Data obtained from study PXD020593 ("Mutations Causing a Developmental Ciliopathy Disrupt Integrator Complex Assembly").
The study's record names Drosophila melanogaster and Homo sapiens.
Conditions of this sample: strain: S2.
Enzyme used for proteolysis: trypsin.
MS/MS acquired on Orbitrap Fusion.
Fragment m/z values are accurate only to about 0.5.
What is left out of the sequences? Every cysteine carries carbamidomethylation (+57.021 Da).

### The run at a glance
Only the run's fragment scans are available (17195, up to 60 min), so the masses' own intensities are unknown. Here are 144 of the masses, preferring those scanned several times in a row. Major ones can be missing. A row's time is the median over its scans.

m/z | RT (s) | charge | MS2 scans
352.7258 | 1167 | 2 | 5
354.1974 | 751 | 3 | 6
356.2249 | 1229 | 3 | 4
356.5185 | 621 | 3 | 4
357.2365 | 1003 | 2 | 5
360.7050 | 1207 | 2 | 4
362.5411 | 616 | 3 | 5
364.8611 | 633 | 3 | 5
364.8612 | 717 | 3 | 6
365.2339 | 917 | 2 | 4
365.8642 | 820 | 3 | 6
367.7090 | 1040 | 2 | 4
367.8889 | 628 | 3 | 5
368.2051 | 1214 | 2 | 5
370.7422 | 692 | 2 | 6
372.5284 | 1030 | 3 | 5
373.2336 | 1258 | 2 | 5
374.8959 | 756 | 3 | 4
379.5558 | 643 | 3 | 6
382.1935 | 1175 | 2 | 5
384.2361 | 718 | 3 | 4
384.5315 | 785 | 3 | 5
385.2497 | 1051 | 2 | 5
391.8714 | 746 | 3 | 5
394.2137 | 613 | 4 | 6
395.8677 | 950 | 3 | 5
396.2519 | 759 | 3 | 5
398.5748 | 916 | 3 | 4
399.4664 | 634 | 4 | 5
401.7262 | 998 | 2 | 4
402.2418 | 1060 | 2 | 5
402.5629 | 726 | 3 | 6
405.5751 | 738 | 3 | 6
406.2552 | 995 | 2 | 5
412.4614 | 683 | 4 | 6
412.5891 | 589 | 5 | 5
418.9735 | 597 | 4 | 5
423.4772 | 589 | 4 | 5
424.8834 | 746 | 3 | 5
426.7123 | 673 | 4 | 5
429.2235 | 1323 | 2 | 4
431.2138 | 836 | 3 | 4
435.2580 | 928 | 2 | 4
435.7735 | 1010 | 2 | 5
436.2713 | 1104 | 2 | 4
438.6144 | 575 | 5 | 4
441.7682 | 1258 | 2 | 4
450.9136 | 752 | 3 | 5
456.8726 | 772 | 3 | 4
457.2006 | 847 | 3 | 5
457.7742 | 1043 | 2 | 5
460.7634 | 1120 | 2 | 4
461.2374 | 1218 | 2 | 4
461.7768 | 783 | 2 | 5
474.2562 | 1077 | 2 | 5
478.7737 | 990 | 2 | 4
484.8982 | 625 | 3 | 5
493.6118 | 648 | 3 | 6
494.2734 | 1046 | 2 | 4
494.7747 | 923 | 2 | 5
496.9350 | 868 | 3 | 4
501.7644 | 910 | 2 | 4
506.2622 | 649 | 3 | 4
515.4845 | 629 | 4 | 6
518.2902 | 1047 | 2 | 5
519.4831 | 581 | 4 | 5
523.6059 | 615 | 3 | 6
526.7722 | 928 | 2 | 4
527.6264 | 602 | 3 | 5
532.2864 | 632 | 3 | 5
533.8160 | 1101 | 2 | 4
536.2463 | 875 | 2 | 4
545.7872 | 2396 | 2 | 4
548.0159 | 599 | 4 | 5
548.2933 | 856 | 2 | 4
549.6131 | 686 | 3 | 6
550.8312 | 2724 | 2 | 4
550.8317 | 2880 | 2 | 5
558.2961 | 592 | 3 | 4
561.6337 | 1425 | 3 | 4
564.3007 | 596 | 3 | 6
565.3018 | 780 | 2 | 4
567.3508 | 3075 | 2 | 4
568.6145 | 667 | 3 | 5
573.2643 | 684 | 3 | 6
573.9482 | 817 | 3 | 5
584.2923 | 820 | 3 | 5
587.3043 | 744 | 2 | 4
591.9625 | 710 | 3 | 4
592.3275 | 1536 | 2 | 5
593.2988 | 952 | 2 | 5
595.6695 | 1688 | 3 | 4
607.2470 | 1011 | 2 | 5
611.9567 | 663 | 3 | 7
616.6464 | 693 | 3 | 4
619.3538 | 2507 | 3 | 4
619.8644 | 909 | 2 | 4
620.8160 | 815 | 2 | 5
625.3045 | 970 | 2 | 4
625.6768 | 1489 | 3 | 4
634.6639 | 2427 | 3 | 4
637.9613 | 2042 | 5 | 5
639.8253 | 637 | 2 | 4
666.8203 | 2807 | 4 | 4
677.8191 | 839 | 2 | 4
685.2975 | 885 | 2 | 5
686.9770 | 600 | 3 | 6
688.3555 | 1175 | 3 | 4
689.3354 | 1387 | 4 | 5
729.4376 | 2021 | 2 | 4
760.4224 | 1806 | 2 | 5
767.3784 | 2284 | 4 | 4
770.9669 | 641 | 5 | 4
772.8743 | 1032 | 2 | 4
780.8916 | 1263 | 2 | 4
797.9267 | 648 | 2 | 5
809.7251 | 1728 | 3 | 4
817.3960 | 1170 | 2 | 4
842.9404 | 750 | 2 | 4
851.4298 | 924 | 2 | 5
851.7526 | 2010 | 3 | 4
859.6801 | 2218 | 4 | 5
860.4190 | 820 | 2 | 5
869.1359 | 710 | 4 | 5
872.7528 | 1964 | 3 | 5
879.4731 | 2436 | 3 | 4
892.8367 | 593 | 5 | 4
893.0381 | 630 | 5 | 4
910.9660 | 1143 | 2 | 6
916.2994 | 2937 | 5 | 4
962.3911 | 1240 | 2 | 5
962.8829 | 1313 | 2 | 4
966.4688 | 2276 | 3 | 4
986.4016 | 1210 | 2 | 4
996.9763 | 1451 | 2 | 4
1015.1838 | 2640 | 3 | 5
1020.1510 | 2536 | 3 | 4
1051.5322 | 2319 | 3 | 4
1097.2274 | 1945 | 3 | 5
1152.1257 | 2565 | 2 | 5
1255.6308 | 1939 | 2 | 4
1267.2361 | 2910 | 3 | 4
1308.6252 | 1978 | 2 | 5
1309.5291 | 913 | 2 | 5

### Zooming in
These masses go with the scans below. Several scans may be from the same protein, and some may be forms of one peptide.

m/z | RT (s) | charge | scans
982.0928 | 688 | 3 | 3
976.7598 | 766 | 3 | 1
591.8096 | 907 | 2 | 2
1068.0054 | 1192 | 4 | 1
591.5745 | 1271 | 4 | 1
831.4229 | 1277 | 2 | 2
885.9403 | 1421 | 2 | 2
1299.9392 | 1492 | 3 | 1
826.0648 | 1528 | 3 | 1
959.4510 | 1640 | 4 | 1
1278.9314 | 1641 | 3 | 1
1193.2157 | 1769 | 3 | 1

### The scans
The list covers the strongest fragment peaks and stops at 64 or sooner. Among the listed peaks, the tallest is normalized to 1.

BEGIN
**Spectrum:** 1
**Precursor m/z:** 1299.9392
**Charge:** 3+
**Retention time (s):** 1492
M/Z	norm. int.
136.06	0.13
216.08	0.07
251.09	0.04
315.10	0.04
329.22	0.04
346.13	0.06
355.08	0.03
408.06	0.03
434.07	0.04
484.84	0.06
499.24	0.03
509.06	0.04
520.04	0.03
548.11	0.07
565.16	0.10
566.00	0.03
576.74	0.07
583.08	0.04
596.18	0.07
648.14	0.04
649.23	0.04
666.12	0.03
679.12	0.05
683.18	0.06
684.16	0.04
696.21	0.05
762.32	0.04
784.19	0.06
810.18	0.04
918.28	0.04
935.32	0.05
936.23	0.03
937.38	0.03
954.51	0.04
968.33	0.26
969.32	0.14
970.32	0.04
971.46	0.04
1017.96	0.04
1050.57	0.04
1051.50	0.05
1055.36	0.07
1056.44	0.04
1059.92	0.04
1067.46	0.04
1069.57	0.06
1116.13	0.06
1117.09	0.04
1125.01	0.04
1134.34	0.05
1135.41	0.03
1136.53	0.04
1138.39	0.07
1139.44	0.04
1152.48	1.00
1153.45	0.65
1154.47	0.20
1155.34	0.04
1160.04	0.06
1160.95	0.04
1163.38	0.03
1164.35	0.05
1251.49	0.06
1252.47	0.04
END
Match: LSYSNMTSSPIPQGHQFDQEAITNVPSPSTSSTSSSK
Match confidence: 0.90
Protein: LD07457p (Ankrd11, Q8T0E7)
Annotation: 1152.48 (y12); 1153.45 (y12 13C); 968.33 (y10); 969.32 (y10 13C); 136.06 (imm. Y); 565.16 (b5); 216.08 (y2-18); 596.18 (y6); 1055.36 (y11); 548.11 (b5-17); 683.18 (y7); 1160.04 (b21(2+)); 784.19 (y8); 1251.49 (y13); 346.13 (b3-18); 696.21 (b6); 679.12 (b6-17); 509.06 (y5); 1059.92 (b19(2+)); 954.51 (y19(2+)); 1252.47 (y13 13C); 1056.44 (y11 13C); 684.16 (y7 13C); 566.00 (b5 13C); 408.06 (y4)

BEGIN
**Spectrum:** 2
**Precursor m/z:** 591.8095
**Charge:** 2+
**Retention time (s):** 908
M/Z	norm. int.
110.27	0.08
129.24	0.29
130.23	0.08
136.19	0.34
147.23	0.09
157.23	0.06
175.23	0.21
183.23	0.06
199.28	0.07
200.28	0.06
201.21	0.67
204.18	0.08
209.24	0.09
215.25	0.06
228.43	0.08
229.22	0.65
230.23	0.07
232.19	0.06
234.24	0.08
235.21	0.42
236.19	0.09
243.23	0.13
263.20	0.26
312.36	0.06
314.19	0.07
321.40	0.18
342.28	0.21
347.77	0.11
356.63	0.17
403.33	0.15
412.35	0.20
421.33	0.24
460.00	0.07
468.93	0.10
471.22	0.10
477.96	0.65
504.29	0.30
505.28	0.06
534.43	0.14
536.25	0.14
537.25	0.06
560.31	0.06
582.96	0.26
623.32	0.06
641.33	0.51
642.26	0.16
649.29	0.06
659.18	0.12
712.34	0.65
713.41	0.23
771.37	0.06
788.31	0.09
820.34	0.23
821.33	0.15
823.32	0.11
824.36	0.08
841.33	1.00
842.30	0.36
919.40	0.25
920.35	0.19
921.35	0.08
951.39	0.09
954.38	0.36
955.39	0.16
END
Match: DLIEAHTVER
Match confidence: 0.99
Protein: LD07457p (Ankrd11, Q8T0E7)
Annotation: 841.33 (y7); 201.21 (a2); 229.22 (b2); 477.96 (y8(2+)); 712.34 (y6); 641.33 (y5); 842.30 (y7 13C); 954.38 (y8); 504.29 (y4); 582.96 (precursor-18(2+)); 421.33 (y7(2+)); 713.41 (y6 13C); 175.23 (y1); 342.28 (b3); 321.40 (y5(2+)); 356.63 (y6(2+)); 955.39 (y8 13C); 642.26 (y5 13C); 403.33 (y3); 534.43 (y9(2+)); 823.32 (y7-18); 471.22 (b4); 110.27 (imm. H); 314.19 (a3); 157.23 (y1-18); 505.28 (y4 13C); 623.32 (y5-18)

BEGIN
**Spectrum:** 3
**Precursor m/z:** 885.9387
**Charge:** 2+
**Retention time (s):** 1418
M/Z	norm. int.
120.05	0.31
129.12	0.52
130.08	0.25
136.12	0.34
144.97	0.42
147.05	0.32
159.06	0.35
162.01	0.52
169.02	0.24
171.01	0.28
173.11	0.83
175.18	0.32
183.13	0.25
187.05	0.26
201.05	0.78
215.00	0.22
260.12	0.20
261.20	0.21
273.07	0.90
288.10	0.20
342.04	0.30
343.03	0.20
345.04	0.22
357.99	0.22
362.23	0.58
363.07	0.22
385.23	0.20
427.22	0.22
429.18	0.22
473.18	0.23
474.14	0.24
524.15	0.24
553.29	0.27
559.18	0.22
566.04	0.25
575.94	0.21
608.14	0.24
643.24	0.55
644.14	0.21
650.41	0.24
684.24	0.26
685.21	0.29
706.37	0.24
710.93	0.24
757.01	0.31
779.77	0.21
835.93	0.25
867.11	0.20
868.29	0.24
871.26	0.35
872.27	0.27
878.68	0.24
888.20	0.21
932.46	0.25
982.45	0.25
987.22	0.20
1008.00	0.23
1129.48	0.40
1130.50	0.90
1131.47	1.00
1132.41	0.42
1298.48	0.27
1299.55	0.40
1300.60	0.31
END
Match: SISGQPAPYSVCTYLK
Match confidence: 0.99
Protein: LD07457p (Ankrd11, Q8T0E7)
Annotation: 1130.50 (y9); 173.11 (a2); 201.05 (b2); 129.12 (y1-18); 136.12 (imm. Y); 147.05 (y1); 1298.48 (y11); 553.29 (b6-17); 684.24 (y5); 566.04 (y9(2+)); 183.13 (b2-18); 524.15 (y4); 473.18 (b5); 345.04 (b4); 288.10 (b3); 260.12 (y2 or a3)

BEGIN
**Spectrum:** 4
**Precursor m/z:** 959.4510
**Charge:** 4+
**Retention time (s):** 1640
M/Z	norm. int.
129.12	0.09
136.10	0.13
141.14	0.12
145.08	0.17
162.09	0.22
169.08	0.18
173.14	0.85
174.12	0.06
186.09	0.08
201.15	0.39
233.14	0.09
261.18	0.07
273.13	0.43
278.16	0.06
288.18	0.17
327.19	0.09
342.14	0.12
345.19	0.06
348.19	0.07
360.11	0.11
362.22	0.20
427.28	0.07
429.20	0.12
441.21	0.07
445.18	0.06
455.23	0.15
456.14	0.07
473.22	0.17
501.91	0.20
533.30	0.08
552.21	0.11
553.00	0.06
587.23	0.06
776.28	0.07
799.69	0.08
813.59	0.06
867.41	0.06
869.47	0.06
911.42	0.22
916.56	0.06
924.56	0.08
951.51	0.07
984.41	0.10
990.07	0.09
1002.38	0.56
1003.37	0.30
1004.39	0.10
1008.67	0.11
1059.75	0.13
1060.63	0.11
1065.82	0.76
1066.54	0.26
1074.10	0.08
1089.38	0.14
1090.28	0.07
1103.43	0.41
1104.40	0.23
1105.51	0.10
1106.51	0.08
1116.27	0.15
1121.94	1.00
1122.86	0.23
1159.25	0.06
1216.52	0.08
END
Against scan 3, the neutral mass is about 2063.91 Da heavier. Recurring here: that scan's b2, b3, b4 and b5.
Match: SISGQPAPYSVCTYLKDDEVYNMITPEQDEKEK
Match confidence: 0.90
Protein: LD07457p (Ankrd11, Q8T0E7)
Annotation: 1121.94 (y28(3+)); 173.14 (a2); 1065.82 (y26(3+)); 1002.38 (y8); 1103.43 (y9); 201.15 (b2); 1003.37 (y8 13C); 1104.40 (y9 13C); 501.91 (y8(2+)); 288.18 (b3); 473.22 (b5); 455.23 (b5-18); 1089.38 (y27(3+)); 136.10 (imm. Y); 552.21 (y9(2+) or b6-18); 984.41 (y16(2+) or y8-18); 327.19 (b4-18); 129.12 (y1-18); 533.30 (y4); 1216.52 (y10); 776.28 (y6); 445.18 (a5); 345.19 (b4)

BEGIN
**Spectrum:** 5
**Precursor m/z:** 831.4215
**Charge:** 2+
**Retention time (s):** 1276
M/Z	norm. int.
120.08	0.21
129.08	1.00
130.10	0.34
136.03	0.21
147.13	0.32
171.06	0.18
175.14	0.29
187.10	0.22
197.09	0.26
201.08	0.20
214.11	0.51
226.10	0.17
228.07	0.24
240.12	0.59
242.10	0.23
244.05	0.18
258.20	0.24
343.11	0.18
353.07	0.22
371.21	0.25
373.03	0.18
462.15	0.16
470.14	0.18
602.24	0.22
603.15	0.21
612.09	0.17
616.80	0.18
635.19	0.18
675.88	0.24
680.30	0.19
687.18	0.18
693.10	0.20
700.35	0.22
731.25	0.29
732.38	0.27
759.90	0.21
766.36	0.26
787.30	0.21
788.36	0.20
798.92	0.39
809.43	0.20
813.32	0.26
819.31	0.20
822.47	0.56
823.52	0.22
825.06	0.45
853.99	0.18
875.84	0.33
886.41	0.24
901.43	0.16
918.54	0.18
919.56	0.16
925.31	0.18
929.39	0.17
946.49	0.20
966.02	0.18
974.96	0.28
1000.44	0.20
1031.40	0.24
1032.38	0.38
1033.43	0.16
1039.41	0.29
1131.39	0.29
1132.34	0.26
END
Match: EKLCMNVEQEIIR
Match confidence: 0.99
Protein: LD07457p (Ankrd11, Q8T0E7)
Annotation: 240.12 (b2-18); 822.47 (precursor-18(2+)); 1131.39 (y9); 175.14 (y1); 1132.34 (y9 13C); 371.21 (b3); 886.41 (y7); 258.20 (b2); 353.07 (b3-18); 787.30 (y6); 1000.44 (y8); 343.11 (a3)

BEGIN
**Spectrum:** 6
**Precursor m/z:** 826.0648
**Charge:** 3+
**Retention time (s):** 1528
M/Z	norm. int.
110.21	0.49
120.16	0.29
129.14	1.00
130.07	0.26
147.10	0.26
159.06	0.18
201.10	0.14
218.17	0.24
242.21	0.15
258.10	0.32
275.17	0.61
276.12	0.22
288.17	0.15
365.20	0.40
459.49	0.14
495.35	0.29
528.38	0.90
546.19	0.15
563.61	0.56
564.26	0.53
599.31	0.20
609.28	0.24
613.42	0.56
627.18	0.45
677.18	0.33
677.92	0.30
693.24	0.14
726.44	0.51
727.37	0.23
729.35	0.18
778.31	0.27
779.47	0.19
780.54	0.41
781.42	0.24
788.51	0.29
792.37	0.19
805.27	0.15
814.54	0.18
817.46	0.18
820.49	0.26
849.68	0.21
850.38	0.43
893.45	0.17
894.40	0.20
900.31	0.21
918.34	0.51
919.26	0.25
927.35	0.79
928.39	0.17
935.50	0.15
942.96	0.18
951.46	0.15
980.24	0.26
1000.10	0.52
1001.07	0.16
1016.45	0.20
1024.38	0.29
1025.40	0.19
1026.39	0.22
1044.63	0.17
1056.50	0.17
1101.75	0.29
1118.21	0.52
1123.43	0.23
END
Match: HHNEAESLHAVQVMDWNIFAK
Match confidence: 0.99
Protein: LD07457p (Ankrd11, Q8T0E7)
Annotation: 129.14 (y1-18); 528.38 (b9(2+)); 275.17 (b2); 563.61 (b10(2+)); 613.42 (b11(2+)); 1000.10 (b17(2+)); 918.34 (b8); 110.21 (imm. H); 850.38 (b15(2+)); 365.20 (y3); 677.18 (b12(2+)); 1101.75 (y19(2+)); 120.16 (imm. F); 1024.38 (y8); 778.31 (y6); 147.10 (y1); 980.24 (y17(2+)); 919.26 (b8 13C); 218.17 (y2); 1123.43 (y9); 900.31 (b8-18); 1025.40 (y8 13C); 792.37 (b14(2+)); 159.06 (imm. W); 942.96 (b16(2+)); 893.45 (y7); 1056.50 (b18(2+)); 1044.63 (y18(2+)); 805.27 (b7); 201.10 (y2-17)

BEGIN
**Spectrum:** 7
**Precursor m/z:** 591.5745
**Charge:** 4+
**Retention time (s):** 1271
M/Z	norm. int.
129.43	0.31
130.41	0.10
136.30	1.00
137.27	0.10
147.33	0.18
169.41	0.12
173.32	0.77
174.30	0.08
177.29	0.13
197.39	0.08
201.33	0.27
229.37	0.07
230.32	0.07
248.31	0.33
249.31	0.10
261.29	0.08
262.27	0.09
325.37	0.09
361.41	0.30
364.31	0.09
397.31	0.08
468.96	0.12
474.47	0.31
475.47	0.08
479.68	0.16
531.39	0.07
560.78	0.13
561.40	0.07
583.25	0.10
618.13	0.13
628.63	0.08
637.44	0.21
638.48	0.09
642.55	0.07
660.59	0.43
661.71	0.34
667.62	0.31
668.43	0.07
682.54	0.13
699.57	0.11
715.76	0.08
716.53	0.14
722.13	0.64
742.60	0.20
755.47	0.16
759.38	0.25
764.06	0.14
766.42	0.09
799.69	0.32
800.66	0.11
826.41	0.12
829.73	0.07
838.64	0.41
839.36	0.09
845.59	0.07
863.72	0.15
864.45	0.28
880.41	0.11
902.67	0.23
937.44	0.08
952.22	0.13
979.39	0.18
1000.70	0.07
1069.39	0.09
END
Match: SLYPVKPRPPQGYNEYLLTK
Match confidence: 0.99
Protein: LD07457p (Ankrd11, Q8T0E7)
Annotation: 136.30 (imm. Y); 173.32 (a2); 722.13 (y18(3+)); 660.59 (a6 or b12(2+)); 838.64 (y14(2+)); 248.31 (y2); 799.69 (b14(2+)); 667.62 (y17(3+)); 474.47 (y4); 361.41 (y3); 864.45 (b15(2+)); 201.33 (b2); 902.67 (y15(2+)); 637.44 (y5); 742.60 (b13(2+)); 147.33 (y1); 952.22 (y16(2+)); 364.31 (b3); 638.48 (y5 13C); 475.47 (y4 13C); 1000.70 (y17(2+)); 829.73 (y14-18(2+))

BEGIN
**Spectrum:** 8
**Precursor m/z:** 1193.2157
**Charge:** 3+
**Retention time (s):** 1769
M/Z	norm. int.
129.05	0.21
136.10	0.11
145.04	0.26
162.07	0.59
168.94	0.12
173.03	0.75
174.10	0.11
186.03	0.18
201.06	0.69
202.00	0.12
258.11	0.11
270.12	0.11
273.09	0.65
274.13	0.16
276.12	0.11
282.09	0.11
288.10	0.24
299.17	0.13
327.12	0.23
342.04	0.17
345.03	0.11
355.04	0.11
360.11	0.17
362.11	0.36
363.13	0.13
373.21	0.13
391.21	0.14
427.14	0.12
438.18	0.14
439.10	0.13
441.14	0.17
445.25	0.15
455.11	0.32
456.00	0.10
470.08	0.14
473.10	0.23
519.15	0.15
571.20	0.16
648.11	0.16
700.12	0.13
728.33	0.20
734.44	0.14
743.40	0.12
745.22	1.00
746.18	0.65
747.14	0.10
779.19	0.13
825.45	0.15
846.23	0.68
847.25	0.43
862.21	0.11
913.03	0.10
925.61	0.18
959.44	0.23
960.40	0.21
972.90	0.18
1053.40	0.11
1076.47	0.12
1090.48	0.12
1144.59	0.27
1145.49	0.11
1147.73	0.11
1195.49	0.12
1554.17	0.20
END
Compared with scan 4, the neutral mass is about 257.15 Da lighter. Recurring here: scan 4's b2, b3, b4 and b5. Moved by the same mass: that scan's y4 to 276.12 (y2 here), y6 to 519.15 (y4 here), y8 to 745.22 (y6 here), y9 to 846.23 (y7 here), y10 to 959.44 (y8 here).
Match: SISGQPAPYSVCTYLKDDEVYNMITPEQDEK
Match confidence: 0.90
Protein: LD07457p (Ankrd11, Q8T0E7)
Annotation: 745.22 (y6); 173.03 (a2); 201.06 (b2); 846.23 (y7); 847.25 (y7 13C); 455.11 (b5-18); 288.10 (b3); 959.44 (y8); 473.10 (b5); 327.12 (b4-18); 129.05 (y1-18); 728.33 (y6-17); 925.61 (b17-18(2+)); 648.11 (y5); 519.15 (y4); 391.21 (y3); 1090.48 (y9); 345.03 (b4); 270.12 (b3-18); 258.11 (y2-18); 136.10 (imm. Y); 276.12 (y2); 456.00 (b5-18 13C)

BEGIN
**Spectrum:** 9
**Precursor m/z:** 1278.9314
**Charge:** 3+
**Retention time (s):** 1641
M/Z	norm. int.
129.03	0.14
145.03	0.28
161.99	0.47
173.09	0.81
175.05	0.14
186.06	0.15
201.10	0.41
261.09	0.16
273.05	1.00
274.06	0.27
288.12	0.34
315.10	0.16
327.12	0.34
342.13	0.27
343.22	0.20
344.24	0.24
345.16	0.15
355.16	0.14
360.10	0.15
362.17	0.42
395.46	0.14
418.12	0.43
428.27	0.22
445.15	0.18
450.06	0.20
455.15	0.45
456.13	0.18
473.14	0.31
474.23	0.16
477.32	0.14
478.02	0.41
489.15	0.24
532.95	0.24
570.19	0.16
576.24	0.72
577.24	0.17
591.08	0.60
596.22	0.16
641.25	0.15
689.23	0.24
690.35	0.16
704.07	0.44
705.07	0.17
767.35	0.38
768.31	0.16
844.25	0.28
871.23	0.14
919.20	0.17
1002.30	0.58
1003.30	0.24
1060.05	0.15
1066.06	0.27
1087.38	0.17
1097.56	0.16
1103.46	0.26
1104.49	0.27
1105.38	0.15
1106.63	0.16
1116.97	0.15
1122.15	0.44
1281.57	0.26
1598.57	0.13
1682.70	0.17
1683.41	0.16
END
Same neutral mass as scan 4, in a different charge state and at about the same time. The peaks in common include that scan's b2, b3, b5, y8 and y9.
Match: SISGQPAPYSVCTYLKDDEVYNMITPEQDEKEK
Match confidence: 0.90
Protein: LD07457p (Ankrd11, Q8T0E7)
Annotation: 173.09 (a2); 1002.30 (y8); 455.15 (b5-18); 201.10 (b2); 327.12 (b4-18); 288.12 (b3); 473.14 (b5); 1103.46 (y9); 1003.30 (y8 13C); 445.15 (a5); 1087.38 (b11); 570.19 (b6); 641.25 (b7); 129.03 (y1-18)

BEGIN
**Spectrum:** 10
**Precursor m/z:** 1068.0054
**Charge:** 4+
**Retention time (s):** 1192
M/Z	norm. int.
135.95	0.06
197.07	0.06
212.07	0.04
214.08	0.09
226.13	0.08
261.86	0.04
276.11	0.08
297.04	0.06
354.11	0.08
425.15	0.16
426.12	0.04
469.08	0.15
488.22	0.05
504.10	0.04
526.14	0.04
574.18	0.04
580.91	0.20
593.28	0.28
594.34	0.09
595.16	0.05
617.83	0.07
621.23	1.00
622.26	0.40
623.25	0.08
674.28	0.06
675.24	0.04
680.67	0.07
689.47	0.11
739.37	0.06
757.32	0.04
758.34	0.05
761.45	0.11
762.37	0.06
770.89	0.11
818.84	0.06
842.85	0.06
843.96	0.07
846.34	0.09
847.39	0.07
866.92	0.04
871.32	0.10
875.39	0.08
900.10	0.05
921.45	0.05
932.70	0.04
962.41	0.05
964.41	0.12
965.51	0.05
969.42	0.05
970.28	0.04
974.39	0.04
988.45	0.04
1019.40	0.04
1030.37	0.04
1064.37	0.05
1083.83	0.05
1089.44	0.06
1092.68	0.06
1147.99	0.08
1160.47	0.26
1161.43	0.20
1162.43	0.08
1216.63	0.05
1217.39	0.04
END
Match: none found

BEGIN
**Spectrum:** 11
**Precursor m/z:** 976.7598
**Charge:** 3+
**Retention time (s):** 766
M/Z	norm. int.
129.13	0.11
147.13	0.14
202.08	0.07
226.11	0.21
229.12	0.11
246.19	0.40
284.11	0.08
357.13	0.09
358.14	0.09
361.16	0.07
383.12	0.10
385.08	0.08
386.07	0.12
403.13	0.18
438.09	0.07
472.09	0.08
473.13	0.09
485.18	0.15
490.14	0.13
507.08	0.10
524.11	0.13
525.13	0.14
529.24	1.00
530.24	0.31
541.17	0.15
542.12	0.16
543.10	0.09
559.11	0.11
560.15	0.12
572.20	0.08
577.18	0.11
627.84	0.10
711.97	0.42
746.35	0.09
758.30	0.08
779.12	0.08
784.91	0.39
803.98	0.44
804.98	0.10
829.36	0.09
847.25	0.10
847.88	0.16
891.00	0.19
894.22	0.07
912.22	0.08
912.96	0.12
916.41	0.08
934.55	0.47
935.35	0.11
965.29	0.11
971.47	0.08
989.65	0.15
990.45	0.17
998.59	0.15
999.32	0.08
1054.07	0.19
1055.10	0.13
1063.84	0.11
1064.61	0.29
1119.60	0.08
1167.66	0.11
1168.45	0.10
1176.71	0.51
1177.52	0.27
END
Match: SSNNSSPQMQSSSPSPASSNHANDPADVK
Match confidence: 0.99
Protein: LD07457p (Ankrd11, Q8T0E7)
Annotation: 529.24 (y5); 1176.71 (y23(2+)); 934.55 (y19(2+)); 803.98 (y16(2+)); 711.97 (y14(2+)); 246.19 (y2); 784.91 (y23(3+)); 530.24 (y5 13C); 891.00 (y18(2+)); 403.13 (b4); 847.88 (y17(2+)); 998.59 (y20(2+)); 147.13 (y1); 490.14 (b5); 386.07 (b4-17); 560.15 (b6-17); 1167.66 (y11 or y23-18(2+)); 229.12 (y2-17); 1063.84 (y21(2+)); 577.18 (b6); 627.84 (y12(2+)); 473.13 (b5-17); 829.36 (y8); 472.09 (b5-18); 758.30 (y7); 385.08 (b4-18); 202.08 (b4(2+)); 361.16 (y3)

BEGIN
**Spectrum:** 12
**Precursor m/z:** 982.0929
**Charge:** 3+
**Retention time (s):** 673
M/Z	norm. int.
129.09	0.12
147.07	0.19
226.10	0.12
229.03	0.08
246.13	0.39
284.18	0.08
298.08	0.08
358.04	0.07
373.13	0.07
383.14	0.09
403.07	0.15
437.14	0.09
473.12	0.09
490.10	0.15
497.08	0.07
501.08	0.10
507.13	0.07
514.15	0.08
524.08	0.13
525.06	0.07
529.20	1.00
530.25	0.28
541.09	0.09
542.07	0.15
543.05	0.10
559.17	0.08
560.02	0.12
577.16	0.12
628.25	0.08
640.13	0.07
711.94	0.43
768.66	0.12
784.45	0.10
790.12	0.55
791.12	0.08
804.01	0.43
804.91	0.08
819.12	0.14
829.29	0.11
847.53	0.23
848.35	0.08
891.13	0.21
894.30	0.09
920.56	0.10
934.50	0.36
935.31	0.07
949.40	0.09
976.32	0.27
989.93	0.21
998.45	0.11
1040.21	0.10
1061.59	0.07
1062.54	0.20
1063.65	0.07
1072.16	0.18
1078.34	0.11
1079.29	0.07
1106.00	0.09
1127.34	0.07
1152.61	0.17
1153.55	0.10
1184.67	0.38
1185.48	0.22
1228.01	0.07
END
Relative to scan 11, this peptide measures about 16.00 Da heavier. The peaks in common include scan 11's y5, y8, y14(2+), y16(2+), y17(2+), y18(2+), y19(2+) and y20(2+). Shifted by that mass, divided by the ion's charge: scan 11's y21(2+) to 1072.16, y23(2+) to 1184.67, y23(3+) to 790.12.
Match: SSNNSSPQM(+15.99)QSSSPSPASSNHANDPADVK
Match confidence: 0.99
Protein: LD07457p (Ankrd11, Q8T0E7)
Annotation: 529.20 (y5); 790.12 (y23(3+)); 804.01 (y16(2+)); 711.94 (y14(2+)); 246.13 (y2); 1184.67 (y23(2+)); 934.50 (y19(2+)); 530.25 (y5 13C); 976.32 (precursor-18(3+)); 847.53 (y17(2+)); 891.13 (y18(2+)); 147.07 (y1); 1072.16 (y21(2+)); 403.07 (b4); 490.10 (b5); 819.12 (y24(3+)); 577.16 (b6); 129.09 (y1-18); 998.45 (y20(2+)); 829.29 (y8); 473.12 (b5-17); 949.40 (b9 or y9-17); 229.03 (y2-17); 559.17 (b6-18); 1228.01 (y24(2+))

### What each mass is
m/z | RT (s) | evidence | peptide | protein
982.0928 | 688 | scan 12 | SSNNSSPQM(+15.99)QSSSPSPASSNHANDPADVK | Ankrd11
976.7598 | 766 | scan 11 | SSNNSSPQMQSSSPSPASSNHANDPADVK | Ankrd11
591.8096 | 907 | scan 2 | DLIEAHTVER | Ankrd11
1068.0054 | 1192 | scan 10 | unknown | -
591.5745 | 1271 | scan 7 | SLYPVKPRPPQGYNEYLLTK | Ankrd11
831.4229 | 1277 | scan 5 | EKLCMNVEQEIIR | Ankrd11
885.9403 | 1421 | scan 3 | SISGQPAPYSVCTYLK | Ankrd11
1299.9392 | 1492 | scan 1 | LSYSNMTSSPIPQGHQFDQEAITNVPSPSTSSTSSSK | Ankrd11
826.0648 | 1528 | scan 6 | HHNEAESLHAVQVMDWNIFAK | Ankrd11
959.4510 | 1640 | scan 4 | SISGQPAPYSVCTYLKDDEVYNMITPEQDEKEK | Ankrd11
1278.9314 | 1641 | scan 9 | SISGQPAPYSVCTYLKDDEVYNMITPEQDEKEK | Ankrd11
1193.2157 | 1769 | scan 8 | SISGQPAPYSVCTYLKDDEVYNMITPEQDEK | Ankrd11

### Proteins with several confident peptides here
- Scans 1, 2, 3, 4, 5, 6, 7, 8, 9, 11 and 12: 9 peptides of LD07457p (Ankrd11, Q8T0E7). These scans cover residues 307-372, 439-458, 495-517, 525-557 and 590-610 of its 640 residues.